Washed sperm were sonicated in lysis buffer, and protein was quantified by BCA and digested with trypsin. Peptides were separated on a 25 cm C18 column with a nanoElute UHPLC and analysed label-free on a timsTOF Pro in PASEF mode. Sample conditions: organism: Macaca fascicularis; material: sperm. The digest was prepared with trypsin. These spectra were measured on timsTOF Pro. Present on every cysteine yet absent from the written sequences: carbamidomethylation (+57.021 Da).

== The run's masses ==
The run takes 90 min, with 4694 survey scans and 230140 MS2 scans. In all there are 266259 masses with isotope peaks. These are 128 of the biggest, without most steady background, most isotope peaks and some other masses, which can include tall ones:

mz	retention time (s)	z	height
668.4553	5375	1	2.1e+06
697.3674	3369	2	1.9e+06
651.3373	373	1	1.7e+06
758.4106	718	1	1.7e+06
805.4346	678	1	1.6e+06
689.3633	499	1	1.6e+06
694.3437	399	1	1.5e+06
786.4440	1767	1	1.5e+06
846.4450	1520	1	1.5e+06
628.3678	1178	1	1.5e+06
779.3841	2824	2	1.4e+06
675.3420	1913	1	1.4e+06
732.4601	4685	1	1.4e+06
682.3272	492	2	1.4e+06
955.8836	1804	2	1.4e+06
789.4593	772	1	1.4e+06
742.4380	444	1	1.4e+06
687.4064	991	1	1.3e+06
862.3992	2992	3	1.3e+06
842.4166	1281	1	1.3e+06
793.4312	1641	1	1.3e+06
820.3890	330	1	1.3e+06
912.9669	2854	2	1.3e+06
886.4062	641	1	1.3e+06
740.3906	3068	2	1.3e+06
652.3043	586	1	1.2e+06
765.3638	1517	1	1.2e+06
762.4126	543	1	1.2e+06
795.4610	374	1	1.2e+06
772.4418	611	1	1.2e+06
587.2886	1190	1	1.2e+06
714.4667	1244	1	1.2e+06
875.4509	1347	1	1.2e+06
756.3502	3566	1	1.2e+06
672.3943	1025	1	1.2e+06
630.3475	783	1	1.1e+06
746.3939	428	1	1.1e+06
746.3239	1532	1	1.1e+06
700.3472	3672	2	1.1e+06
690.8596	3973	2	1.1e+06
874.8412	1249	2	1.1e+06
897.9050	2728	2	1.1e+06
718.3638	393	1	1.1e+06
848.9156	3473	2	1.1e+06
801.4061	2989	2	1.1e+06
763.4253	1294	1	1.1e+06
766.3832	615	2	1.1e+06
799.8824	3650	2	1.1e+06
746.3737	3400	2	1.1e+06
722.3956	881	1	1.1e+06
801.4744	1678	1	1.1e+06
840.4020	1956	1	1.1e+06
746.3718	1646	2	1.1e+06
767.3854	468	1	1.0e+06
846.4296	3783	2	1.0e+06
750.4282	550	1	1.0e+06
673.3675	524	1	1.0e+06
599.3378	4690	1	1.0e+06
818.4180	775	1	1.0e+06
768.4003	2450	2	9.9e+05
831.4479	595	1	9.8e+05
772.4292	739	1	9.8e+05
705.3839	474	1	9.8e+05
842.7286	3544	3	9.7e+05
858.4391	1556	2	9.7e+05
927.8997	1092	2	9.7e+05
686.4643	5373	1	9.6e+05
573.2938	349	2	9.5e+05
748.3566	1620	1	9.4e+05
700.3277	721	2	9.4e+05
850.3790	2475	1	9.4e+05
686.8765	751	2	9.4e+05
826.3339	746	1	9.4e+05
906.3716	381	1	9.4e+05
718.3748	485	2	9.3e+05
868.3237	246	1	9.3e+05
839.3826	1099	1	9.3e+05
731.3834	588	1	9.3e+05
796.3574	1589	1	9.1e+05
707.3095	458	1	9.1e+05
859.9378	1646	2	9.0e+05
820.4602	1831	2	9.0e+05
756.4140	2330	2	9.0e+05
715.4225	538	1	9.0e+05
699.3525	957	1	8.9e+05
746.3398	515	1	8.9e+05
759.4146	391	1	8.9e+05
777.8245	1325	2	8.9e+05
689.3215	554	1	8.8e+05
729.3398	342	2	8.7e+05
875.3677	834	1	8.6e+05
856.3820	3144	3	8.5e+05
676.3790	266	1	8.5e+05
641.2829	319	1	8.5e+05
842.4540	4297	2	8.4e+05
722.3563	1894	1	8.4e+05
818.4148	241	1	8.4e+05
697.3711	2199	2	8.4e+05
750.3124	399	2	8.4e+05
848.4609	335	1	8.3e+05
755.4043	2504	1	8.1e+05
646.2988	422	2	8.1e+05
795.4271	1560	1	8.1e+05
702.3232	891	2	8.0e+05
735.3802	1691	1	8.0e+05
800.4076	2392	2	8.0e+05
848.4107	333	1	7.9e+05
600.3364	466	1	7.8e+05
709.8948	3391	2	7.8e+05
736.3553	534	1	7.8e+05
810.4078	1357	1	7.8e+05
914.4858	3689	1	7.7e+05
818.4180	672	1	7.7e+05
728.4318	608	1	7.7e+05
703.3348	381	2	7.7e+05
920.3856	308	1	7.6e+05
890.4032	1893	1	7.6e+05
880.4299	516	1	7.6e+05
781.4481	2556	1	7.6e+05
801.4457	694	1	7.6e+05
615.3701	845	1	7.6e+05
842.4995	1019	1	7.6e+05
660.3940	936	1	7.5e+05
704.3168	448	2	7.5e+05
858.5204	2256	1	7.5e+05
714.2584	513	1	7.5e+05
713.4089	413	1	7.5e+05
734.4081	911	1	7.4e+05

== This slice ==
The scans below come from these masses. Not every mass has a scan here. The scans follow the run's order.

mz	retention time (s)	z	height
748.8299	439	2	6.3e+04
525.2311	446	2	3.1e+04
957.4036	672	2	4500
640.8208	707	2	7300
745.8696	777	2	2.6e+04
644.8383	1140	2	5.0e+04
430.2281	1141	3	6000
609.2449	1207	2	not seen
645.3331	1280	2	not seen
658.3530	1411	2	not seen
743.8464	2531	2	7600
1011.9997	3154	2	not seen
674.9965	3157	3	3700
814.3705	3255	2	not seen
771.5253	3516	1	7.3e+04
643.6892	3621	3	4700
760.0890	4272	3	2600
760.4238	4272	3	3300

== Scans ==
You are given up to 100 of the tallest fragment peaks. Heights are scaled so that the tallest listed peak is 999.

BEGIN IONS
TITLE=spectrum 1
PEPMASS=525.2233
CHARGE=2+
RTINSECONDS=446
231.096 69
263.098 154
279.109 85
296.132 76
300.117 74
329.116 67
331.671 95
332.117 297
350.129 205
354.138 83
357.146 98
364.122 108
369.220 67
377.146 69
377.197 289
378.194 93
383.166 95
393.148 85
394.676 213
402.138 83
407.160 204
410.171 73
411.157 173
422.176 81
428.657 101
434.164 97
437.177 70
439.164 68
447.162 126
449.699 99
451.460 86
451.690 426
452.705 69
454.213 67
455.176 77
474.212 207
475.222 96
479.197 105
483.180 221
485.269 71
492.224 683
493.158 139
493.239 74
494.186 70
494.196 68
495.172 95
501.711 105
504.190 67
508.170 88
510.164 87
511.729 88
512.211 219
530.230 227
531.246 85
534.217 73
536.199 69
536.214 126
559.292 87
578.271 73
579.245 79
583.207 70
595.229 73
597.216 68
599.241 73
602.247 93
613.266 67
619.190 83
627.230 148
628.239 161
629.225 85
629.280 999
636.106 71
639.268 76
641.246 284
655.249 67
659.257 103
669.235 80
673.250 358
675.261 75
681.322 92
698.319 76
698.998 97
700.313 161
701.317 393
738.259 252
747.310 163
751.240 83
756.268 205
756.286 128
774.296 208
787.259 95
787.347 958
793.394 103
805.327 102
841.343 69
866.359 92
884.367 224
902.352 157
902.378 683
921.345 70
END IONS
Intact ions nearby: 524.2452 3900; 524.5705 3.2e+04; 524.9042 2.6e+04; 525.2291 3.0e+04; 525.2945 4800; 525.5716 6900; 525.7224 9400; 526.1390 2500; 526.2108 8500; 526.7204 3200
Labelled peaks:
  377.20 y3
  492.22 y4
  629.28 y5
  700.31 y6
  787.35 y7
  902.38 y8
  451.69 y8^2+
  263.10 b2
  350.13 b3
  673.25 b6
  774.30 b7
  474.21 y4-18
  884.37 y8-18
  332.12 b3-18
  756.29 b7-18
  296.13 int SAH
  354.14 int HDT
  411.16 int DSAH
  483.18 int HDTE
Best hit: FDSAHDTEK (confidence 99%)

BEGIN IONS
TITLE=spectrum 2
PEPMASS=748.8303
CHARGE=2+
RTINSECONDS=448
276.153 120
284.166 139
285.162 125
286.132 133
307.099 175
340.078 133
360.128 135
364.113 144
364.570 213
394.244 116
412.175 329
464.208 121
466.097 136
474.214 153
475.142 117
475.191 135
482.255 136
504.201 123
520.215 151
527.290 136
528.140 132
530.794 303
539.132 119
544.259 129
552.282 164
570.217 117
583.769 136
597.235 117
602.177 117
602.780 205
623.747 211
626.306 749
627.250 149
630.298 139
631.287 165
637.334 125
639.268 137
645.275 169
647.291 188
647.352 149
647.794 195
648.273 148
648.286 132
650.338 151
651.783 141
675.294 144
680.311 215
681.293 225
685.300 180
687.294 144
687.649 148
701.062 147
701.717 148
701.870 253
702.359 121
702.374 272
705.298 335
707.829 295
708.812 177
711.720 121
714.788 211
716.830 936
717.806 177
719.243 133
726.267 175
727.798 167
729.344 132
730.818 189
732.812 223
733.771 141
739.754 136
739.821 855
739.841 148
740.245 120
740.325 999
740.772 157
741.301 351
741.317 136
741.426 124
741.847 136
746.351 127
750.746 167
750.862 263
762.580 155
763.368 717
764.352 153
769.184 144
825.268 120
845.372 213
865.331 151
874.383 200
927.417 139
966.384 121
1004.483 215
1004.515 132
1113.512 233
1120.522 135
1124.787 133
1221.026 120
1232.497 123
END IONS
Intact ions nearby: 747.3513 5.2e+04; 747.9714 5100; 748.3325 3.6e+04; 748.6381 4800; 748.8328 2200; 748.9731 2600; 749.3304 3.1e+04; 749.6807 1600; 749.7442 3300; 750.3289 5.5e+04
Labelled peaks:
  482.26 y4
  626.31 y6
  763.37 y7
  1004.52 y9
  746.35 y7-17
  360.13 b3-18
  475.14 b4-18
  1232.50 b11-17
  739.84 precursor-18^2+
  740.33 precursor-17^2+
Best hit: ETM(+15.99)DLQHGSSFTK (confidence 50%) / other (confidence 50%)

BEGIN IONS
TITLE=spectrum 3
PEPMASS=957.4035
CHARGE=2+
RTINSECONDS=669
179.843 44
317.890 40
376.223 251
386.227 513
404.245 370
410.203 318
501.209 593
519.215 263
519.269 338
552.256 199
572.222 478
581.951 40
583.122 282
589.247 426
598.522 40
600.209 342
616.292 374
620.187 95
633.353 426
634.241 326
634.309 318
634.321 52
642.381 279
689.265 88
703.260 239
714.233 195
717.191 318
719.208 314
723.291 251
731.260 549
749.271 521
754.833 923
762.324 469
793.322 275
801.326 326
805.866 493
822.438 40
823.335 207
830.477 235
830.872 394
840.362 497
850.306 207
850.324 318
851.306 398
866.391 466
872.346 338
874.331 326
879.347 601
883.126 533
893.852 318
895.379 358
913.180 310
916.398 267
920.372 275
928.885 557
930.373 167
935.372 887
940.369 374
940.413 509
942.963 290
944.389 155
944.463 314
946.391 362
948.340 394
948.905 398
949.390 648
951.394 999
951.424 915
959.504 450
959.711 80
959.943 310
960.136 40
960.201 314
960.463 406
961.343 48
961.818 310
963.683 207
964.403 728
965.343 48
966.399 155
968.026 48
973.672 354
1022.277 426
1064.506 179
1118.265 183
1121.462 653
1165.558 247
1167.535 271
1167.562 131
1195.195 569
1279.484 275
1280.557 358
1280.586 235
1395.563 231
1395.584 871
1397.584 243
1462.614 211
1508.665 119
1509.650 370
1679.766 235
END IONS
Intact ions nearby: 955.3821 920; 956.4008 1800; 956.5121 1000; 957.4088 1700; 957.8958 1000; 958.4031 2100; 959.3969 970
Labelled peaks:
  404.25 y3
  519.27 y4
  951.42 y8
  1064.51 y9
  1165.56 y10
  1280.59 y11
  1395.58 y12
  1508.67 y13
  754.83 y13^2+
  928.89 y16^2+
  519.22 b5
  634.24 b6
  749.27 b7
  850.32 b8
  1121.46 b11
  1395.56 b13
  616.29 y5-17
  1679.77 y15-17
  840.36 y15-17^2+
  920.37 y16-17^2+
  501.21 b5-18
  731.26 b7-18
  948.91 precursor-17^2+
Best hit: GCSTLDDTIGTCNDEKK (confidence 99%)

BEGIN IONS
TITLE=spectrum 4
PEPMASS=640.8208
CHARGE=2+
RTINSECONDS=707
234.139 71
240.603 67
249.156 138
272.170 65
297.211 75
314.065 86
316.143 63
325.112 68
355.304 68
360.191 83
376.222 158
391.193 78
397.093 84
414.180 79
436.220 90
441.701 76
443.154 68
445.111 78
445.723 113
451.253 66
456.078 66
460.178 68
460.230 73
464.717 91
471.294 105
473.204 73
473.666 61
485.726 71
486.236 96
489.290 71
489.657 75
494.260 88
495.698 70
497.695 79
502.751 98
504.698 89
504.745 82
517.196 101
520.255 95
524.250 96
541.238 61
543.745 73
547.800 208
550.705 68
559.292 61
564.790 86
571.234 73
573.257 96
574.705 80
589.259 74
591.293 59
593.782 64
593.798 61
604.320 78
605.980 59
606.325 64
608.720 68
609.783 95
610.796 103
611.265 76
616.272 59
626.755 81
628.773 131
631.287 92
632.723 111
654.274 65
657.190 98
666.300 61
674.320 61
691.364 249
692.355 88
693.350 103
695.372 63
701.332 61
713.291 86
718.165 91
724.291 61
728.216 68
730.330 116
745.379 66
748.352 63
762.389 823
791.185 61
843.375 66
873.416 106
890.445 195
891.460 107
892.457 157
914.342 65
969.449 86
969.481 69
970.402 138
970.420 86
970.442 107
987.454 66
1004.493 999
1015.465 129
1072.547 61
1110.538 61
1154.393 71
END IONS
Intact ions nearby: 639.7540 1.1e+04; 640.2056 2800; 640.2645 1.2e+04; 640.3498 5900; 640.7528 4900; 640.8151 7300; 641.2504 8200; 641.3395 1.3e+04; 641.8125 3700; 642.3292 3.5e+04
Labelled peaks:
  376.22 y3
  489.29 y4
  604.32 y5
  691.36 y6
  762.39 y7
  890.45 y8
  445.72 y8^2+
  1004.49 y9
  502.75 y9^2+
  559.29 y10^2+
  391.19 b3
  471.29 y4-18
  674.32 y6-17
  745.38 y7-17
  873.42 y8-17
  987.45 y9-17
  573.26 b5-17
  249.16 a2
Best hit: YINQASDLTQK (confidence 99%)

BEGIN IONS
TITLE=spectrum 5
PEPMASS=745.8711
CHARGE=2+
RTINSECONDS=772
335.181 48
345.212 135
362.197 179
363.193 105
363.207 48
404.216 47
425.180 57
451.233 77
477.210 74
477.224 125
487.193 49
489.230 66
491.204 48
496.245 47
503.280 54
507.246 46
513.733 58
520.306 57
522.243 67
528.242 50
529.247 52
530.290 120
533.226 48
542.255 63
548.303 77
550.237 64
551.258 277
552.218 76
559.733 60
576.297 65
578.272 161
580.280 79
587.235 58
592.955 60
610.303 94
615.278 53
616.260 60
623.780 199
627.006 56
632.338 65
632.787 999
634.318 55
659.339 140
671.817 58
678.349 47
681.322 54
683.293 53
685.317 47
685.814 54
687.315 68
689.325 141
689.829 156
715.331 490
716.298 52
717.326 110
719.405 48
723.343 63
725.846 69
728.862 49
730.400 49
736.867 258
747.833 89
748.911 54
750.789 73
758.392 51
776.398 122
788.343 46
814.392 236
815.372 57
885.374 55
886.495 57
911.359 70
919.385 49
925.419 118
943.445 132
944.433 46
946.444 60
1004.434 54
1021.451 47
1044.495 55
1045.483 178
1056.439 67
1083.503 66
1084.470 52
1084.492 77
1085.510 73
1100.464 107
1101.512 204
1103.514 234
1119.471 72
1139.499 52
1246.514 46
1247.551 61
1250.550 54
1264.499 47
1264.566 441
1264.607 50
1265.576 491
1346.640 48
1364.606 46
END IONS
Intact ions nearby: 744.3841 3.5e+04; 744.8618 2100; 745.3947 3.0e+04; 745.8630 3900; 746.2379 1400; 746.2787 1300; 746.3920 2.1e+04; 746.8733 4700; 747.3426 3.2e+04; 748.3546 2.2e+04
Labelled peaks:
  362.20 y3
  477.22 y4
  578.27 y5
  715.33 y6
  814.39 y7
  943.45 y8
  1044.50 y9
  1101.51 y10
  551.26 y10^2+
  1264.57 y11
  632.79 y11^2+
  689.33 y12^2+
  548.30 b5
  776.40 b7
  925.42 y8-18
  513.73 y9-18^2+
  1083.50 y10-18
  1084.49 y10-17
  542.26 y10-18^2+
  1247.55 y11-17
  623.78 y11-18^2+
  530.29 b5-18
  659.34 b6-18
  758.39 b7-18
  520.31 a5
  736.87 precursor-18^2+
  689.83 y12^2+ M+1
  1265.58 y11 M+1
Best hit: LLYGTEVHTDTNK (confidence 99%)

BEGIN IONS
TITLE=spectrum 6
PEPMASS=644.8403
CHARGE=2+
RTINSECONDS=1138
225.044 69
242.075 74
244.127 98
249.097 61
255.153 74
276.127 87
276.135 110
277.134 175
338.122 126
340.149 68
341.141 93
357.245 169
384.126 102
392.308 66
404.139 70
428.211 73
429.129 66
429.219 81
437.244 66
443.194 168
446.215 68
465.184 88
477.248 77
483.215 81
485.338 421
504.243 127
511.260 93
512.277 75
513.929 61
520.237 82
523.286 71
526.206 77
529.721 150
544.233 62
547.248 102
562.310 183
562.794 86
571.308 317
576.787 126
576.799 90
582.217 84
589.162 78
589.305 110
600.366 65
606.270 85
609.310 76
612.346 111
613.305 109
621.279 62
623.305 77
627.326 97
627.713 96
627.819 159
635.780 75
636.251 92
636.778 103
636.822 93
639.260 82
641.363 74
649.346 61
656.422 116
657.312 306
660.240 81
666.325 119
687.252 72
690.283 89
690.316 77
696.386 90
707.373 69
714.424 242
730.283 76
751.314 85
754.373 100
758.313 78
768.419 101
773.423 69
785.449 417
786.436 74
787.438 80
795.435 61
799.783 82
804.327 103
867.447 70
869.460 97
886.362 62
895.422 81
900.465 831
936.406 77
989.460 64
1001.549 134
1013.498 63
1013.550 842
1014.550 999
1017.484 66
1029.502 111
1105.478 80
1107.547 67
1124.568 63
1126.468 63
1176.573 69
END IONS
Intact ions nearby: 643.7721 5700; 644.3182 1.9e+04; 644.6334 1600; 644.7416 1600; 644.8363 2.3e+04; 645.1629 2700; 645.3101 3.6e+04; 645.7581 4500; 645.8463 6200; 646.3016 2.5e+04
Labelled peaks:
  357.25 y3
  485.34 y4
  600.37 y5
  714.42 y6
  785.45 y7
  900.47 y8
  1013.55 y9
  571.31 y10^2+
  276.14 b2
  504.24 b4
  1029.50 b9
  696.39 y6-18
  768.42 y7-17
  562.31 y10-18^2+
  1124.57 b10-18
  562.79 b10-18^2+
  428.21 int QLDA
  1014.55 y9 M+1
Best hit: FQLDANDKPLK (confidence 99%)

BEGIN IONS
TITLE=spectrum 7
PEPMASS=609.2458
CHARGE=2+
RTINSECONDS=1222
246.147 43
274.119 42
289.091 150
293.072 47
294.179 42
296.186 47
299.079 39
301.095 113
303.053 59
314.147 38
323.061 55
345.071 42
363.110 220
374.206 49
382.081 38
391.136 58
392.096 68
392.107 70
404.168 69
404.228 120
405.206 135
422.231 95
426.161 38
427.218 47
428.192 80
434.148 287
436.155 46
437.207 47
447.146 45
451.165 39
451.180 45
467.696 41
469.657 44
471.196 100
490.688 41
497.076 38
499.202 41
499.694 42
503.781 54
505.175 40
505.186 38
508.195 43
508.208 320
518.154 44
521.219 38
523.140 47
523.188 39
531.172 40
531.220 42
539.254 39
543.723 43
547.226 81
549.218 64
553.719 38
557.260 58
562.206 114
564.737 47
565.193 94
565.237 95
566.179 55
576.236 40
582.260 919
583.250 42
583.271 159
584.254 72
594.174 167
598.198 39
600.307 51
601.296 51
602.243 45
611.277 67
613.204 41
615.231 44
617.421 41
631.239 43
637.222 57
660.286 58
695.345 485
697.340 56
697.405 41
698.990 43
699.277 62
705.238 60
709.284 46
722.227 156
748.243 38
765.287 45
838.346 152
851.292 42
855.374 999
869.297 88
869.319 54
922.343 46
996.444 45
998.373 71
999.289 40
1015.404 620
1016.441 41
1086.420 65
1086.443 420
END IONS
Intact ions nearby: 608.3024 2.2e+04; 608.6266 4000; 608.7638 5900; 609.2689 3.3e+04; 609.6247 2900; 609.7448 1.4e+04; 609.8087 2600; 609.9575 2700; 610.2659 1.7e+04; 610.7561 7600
Labelled peaks:
  294.18 y2
  422.23 y3
  582.26 y4
  695.35 y5
  855.37 y6
  428.19 y6^2+
  1015.40 y7
  508.21 y7^2+
  1086.44 y8
  543.72 y8^2+
  363.11 b3
  523.14 b4
  405.21 y3-17
  565.24 y4-17
  838.35 y6-17
  998.37 y7-17
  499.69 y7-17^2+
  274.12 int CL
  289.09 int CQ
  434.15 int CCL
  505.19 int ACCL
  562.21 int CLCQ
  594.17 int CCLC
Best hit: MACCLCQFK (confidence 99%)

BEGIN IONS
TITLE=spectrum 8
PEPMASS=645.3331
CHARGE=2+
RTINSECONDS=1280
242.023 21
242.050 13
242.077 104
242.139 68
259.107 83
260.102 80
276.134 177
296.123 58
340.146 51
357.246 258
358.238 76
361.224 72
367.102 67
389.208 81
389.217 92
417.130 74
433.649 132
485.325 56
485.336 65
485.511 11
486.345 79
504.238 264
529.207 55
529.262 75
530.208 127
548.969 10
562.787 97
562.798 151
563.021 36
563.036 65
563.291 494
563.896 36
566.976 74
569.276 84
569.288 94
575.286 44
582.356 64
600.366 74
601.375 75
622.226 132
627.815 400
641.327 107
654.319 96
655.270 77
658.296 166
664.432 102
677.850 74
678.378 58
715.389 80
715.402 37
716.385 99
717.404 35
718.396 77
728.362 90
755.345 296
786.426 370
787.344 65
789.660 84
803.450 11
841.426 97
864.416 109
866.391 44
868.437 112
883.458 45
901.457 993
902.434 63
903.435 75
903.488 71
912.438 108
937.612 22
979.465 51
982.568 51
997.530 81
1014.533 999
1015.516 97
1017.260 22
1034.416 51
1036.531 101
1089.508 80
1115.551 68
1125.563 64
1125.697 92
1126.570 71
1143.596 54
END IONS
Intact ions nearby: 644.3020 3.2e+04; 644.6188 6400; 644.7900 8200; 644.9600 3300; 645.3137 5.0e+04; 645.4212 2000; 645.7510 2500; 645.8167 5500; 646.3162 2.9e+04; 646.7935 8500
Relative to scan 6, this peptide measures about 0.99 Da heavier. Recurring here: that scan's b2, b4, y3, y4 and y5. Moved by the same mass: scan 6's y6 to 715.40, y7 to 786.43, y8 to 901.46, y9 to 1014.53.
Labelled peaks:
  357.25 y3
  485.34 y4
  600.37 y5
  715.40 y6
  786.43 y7
  901.46 y8
  1014.53 y9
  276.13 b2
  389.22 b3
  504.24 b4
  575.29 b5
  582.36 y5-18
  883.46 y8-18
  997.53 y9-17
  562.80 y10-18^2+
  259.11 b2-17
  1125.56 b10-18
  563.29 b10-18^2+
  361.22 a3
  1126.57 b10-18 M+1
Best hit: FQLDAN(+0.98)DKPLK (confidence 99%)

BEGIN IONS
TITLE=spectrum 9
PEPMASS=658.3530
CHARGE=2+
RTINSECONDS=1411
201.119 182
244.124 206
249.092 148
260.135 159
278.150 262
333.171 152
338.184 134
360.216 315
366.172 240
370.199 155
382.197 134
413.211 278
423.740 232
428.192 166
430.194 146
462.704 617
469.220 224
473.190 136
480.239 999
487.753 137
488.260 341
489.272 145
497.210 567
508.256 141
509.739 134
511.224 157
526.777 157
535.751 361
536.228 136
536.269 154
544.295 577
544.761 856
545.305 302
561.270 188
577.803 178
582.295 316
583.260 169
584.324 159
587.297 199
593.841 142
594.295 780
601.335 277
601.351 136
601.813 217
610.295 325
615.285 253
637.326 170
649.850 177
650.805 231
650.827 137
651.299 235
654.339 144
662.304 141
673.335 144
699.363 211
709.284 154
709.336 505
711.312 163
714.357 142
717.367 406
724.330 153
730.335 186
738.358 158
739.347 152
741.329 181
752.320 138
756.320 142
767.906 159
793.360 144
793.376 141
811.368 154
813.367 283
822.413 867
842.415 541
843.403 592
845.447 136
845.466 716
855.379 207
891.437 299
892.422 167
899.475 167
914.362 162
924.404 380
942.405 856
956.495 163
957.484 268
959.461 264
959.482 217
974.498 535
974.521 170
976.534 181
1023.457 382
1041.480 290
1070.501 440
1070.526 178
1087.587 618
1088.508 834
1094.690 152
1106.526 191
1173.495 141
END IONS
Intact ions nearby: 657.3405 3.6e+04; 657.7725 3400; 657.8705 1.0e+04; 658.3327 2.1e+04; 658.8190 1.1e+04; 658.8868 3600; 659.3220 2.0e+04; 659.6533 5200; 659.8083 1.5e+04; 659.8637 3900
Labelled peaks:
  360.22 y3
  717.37 y6
  845.47 y7
  974.52 y8
  487.75 y8^2+
  1087.59 y9
  544.30 y9^2+
  714.36 b6
  843.40 b7
  956.50 b8
  1070.53 b9
  584.32 y5-18
  699.36 y6-18
  957.48 y8-17
  582.30 b5-17
  201.12 a2
  649.85 precursor-17^2+
Best hit: DIIEKDELNVK (confidence 99%)

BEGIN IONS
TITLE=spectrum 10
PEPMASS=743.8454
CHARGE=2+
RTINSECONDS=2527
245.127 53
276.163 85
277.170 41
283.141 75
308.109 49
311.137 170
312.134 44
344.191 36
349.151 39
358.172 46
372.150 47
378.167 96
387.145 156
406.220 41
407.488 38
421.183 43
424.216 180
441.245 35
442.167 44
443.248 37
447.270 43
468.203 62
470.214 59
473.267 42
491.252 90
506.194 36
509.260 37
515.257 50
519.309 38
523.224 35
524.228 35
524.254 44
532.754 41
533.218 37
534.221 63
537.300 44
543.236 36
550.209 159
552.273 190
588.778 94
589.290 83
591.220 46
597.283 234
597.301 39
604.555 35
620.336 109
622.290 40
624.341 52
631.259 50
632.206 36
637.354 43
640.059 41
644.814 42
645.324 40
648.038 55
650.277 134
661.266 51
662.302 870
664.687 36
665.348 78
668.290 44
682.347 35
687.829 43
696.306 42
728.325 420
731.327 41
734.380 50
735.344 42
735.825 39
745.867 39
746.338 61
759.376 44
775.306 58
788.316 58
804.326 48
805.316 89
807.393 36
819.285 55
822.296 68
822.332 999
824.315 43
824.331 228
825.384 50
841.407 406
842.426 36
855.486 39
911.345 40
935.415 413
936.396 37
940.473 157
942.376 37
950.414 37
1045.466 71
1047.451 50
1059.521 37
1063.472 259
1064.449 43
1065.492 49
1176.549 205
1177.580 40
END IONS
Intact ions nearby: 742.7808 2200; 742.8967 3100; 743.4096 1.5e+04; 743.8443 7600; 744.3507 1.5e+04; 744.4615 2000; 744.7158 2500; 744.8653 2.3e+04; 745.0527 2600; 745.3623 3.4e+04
Labelled peaks:
  276.16 y2
  662.30 y6
  822.33 y7
  935.42 y8
  468.20 y8^2+
  1063.47 y9
  1176.55 y10
  588.78 y10^2+
  311.14 b2
  424.22 b3
  552.27 b4
  665.35 b5
  825.38 b6
  804.33 y7-18
  805.32 y7-17
  1045.47 y9-18
  523.22 y9-18^2+
  283.14 a2
  387.15 int PSSD
  515.26 int LQLC
Best hit: FYLQLCPSSDTR (confidence 99%)

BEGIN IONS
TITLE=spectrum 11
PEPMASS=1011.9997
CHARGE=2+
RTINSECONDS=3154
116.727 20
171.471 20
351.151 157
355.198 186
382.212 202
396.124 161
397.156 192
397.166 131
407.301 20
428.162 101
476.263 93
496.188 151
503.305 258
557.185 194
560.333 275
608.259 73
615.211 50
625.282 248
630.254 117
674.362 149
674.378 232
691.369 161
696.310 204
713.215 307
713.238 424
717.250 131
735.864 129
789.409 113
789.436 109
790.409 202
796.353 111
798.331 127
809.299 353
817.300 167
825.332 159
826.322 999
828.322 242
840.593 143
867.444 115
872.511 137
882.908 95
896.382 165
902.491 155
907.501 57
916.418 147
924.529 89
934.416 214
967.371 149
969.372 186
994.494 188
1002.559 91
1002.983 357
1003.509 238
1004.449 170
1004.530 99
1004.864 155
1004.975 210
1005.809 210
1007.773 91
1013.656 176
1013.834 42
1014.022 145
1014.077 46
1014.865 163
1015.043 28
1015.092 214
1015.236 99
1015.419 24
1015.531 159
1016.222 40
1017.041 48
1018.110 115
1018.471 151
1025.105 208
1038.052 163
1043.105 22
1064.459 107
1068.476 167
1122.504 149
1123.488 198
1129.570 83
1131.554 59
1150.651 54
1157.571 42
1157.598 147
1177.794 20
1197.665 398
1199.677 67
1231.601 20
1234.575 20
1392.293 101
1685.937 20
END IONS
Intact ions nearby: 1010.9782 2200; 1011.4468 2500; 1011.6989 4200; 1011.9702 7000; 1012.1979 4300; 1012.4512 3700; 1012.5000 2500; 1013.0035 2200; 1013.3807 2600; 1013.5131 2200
Labelled peaks:
  503.31 y5
  560.33 y6
  674.38 y7
  789.41 y8
  902.49 y9
  1197.67 y12
  713.24 b5
  826.32 b6
  1234.58 b10
  809.30 b6-17
  1004.45 b8-18
  397.17 a3
  798.33 a6
  1002.98 precursor-18^2+
Best hit: (+42.01)-MNHCQLPVVIDNGSGVIK (confidence 90%)

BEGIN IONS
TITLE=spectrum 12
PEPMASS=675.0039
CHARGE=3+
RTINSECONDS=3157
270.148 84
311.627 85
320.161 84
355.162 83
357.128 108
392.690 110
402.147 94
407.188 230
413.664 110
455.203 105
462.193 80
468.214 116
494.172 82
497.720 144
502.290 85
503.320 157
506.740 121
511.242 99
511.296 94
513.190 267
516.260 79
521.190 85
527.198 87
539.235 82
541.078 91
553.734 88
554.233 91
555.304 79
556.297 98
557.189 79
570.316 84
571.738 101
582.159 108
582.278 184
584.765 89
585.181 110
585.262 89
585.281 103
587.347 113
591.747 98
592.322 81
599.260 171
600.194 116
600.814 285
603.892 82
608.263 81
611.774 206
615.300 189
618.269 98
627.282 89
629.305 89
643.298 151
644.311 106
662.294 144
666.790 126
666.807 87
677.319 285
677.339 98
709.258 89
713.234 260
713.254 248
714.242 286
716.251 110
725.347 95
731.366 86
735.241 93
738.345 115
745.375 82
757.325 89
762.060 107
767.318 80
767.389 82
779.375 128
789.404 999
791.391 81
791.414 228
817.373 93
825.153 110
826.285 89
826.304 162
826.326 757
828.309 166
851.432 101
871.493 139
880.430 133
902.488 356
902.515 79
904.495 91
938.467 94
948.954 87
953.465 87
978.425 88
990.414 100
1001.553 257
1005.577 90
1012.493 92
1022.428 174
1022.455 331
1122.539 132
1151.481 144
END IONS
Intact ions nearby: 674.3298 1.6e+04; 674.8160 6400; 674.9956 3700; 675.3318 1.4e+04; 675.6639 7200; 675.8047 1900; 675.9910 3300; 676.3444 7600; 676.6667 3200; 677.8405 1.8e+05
Same neutral mass as scan 11, at another charge and at about the same time. Recurring here: scan 11's b5, b6, y8 and y9.
Labelled peaks:
  503.32 y5
  789.40 y8
  902.49 y9
  1001.55 y10
  585.18 b4
  713.25 b5
  357.13 b5^2+
  826.33 b6
  413.66 b6^2+
  462.19 b7^2+
  1022.46 b8
  791.41 y15-17^2+
  666.81 b11-17^2+
  557.19 a4
  539.24 int HCQL
Best hit: (+42.01)-MNHCQLPVVIDNGSGVIK (confidence 90%)

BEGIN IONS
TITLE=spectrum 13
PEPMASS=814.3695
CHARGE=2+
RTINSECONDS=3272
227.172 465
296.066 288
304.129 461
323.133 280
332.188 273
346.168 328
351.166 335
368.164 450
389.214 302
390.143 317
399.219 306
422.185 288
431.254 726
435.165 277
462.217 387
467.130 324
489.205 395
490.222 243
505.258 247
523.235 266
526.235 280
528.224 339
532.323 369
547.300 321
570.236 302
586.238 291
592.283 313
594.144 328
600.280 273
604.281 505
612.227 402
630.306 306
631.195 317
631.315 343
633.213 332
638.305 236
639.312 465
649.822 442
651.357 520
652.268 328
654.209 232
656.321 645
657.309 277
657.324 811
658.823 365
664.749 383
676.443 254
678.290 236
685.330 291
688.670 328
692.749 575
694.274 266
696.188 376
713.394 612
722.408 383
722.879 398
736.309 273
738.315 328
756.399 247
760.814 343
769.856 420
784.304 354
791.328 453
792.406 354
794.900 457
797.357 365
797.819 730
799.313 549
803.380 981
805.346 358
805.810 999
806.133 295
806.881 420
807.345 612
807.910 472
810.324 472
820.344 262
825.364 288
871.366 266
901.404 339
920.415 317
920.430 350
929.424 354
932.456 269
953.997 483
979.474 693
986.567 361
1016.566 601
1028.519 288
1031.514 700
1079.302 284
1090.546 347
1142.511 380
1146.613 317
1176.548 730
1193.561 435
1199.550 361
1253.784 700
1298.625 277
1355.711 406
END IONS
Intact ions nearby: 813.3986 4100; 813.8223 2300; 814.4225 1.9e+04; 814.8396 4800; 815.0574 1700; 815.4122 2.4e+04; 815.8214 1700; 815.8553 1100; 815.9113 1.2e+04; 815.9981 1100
Labelled peaks:
  462.22 y4
  656.32 y6
  803.38 y7
  1193.56 y10
  304.13 b3
  435.17 b4
  825.36 b7
  638.31 y6-18
  1176.55 y10-17
  694.27 b6-18
  807.35 b7-18
  797.36 a7
Best hit: TMAMYNLFPPDAEK (confidence 90%)

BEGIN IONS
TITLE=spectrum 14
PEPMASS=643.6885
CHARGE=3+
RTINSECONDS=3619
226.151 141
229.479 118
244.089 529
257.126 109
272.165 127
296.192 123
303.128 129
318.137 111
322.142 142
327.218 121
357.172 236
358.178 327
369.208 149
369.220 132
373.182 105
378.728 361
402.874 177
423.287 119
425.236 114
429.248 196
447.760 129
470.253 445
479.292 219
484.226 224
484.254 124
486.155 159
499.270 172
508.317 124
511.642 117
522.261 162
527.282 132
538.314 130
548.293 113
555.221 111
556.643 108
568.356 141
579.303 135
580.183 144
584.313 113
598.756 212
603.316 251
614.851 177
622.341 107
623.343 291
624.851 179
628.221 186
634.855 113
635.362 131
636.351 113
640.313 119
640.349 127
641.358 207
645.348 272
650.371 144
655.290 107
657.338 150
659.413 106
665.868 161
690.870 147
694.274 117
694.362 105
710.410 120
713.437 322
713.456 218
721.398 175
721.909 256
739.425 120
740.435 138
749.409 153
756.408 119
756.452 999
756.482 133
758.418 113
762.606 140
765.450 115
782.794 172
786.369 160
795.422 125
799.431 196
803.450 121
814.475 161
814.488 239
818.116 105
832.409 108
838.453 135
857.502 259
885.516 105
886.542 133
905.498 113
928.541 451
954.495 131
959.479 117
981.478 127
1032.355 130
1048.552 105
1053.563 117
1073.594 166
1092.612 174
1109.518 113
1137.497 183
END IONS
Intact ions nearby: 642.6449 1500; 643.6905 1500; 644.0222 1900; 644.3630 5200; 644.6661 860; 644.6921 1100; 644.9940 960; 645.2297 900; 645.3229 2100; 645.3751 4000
Labelled peaks:
  659.41 y5
  756.45 y6
  378.73 y6^2+
  857.50 y7
  429.25 y7^2+
  928.54 y8
  645.35 y11^2+
  244.09 b2
  357.17 b3
  470.25 b4
  640.35 b6
  838.45 b8
  721.40 b13^2+
  739.43 y6-17
  1073.59 y9-18
  636.35 y11-18^2+
  721.91 y13-17^2+
  622.34 b6-18
  623.34 b6-17
  369.21 int LGPT
Best hit: DQLLLGPTYATPK(+43.01)VLEK (confidence 45%) / DQLLLGPTYATPKVLEK(+43.01) (confidence 45%)
These differ only in where the modification sits.

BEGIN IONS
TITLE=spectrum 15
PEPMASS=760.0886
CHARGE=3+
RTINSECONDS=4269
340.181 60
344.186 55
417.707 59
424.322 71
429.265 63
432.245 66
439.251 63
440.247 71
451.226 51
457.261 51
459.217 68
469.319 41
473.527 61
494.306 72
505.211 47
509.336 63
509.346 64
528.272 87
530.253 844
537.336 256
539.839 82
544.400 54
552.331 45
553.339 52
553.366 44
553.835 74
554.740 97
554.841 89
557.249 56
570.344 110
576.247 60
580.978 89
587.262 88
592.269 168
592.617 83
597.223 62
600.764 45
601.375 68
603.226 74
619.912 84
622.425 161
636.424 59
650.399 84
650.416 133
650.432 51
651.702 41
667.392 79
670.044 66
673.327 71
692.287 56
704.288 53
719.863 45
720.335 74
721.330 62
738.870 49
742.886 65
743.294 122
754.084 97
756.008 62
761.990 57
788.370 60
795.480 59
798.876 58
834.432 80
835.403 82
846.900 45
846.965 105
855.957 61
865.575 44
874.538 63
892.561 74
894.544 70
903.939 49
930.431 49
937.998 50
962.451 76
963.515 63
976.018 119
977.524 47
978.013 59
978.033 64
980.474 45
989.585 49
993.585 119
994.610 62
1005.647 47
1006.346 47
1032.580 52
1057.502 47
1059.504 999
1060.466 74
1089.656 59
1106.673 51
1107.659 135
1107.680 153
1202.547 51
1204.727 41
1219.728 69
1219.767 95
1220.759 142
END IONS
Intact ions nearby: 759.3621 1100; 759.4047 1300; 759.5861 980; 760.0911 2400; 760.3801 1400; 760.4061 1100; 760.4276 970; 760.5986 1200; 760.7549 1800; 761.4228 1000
Labelled peaks:
  432.25 y4
  592.27 y5
  720.34 y6
  962.45 y8
  1059.50 y9
  530.25 y9^2+
  976.02 y17^2+
  1032.58 y18^2+
  457.26 b4
  570.34 b5
  667.39 b6
  795.48 b7
  892.56 b8
  993.59 b9
  1106.67 b10
  553.84 b10^2+
  1219.77 b11
  439.25 b4-18
  552.33 b5-18
  874.54 b8-18
  1089.66 b10-17
  601.38 b11-18^2+
  650.40 b12-17^2+
  429.27 a4
  754.08 precursor-18^3+
  340.18 int ELP
  537.34 int PKPTI
  650.42 int PKPTII
  743.29 int PEIQCD
Best hit: LTIELPKPTIIPEIQCDLGK (confidence 99%)

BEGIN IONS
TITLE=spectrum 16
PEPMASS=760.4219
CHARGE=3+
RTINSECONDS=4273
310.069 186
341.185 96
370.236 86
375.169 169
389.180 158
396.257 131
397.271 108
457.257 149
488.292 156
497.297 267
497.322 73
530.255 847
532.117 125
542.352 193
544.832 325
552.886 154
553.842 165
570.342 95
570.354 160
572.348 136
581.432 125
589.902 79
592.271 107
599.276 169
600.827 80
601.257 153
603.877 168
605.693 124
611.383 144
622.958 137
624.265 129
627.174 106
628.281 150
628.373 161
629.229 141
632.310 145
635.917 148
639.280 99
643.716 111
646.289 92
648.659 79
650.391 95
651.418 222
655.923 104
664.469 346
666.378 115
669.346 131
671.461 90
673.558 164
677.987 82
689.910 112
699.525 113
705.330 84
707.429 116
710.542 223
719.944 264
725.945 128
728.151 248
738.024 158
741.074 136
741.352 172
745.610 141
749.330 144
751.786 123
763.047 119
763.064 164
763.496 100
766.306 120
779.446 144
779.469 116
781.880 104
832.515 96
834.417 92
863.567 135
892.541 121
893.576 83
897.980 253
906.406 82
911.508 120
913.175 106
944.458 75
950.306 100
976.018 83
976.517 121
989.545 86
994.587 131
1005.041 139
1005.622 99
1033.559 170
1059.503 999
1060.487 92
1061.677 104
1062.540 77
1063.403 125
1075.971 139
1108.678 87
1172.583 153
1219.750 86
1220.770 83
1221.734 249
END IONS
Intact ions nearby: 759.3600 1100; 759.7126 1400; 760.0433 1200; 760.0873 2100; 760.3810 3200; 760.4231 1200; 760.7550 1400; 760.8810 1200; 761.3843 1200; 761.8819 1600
Labelled peaks:
  592.27 y5
  1059.50 y9
  530.26 y9^2+
  1172.58 y10
  911.51 y16^2+
  976.02 y17^2+
  457.26 b4
  570.35 b5
  892.54 b8
  497.30 b9^2+
  553.84 b10^2+
  1219.75 b11
  488.29 b9-18^2+
  544.83 b10-18^2+
  650.39 b12-17^2+
  542.35 a5
  976.52 y17^2+ M+1
Best hit: LTIELPKPTIIPEIQCDLGK picked at isotope +1 (confidence 85%) / other (confidence 15%)

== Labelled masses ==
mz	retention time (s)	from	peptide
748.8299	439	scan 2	ETM(+15.99)DLQHGSSFTK (only a guess)
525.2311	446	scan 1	FDSAHDTEK
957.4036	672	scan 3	GCSTLDDTIGTCNDEKK
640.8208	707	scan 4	YINQASDLTQK
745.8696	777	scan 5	LLYGTEVHTDTNK
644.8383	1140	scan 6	FQLDANDKPLK
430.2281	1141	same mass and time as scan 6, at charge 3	FQLDANDKPLK
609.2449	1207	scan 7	MACCLCQFK
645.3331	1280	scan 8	FQLDAN(+0.98)DKPLK
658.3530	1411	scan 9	DIIEKDELNVK
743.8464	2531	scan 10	FYLQLCPSSDTR
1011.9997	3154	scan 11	(+42.01)-MNHCQLPVVIDNGSGVIK
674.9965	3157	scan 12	(+42.01)-MNHCQLPVVIDNGSGVIK
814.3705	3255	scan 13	TMAMYNLFPPDAEK
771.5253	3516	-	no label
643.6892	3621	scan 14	DQLLLGPTYATPK(+43.01)VLEK (site uncertain)
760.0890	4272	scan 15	LTIELPKPTIIPEIQCDLGK
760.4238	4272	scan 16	LTIELPKPTIIPEIQCDLGK picked at isotope +1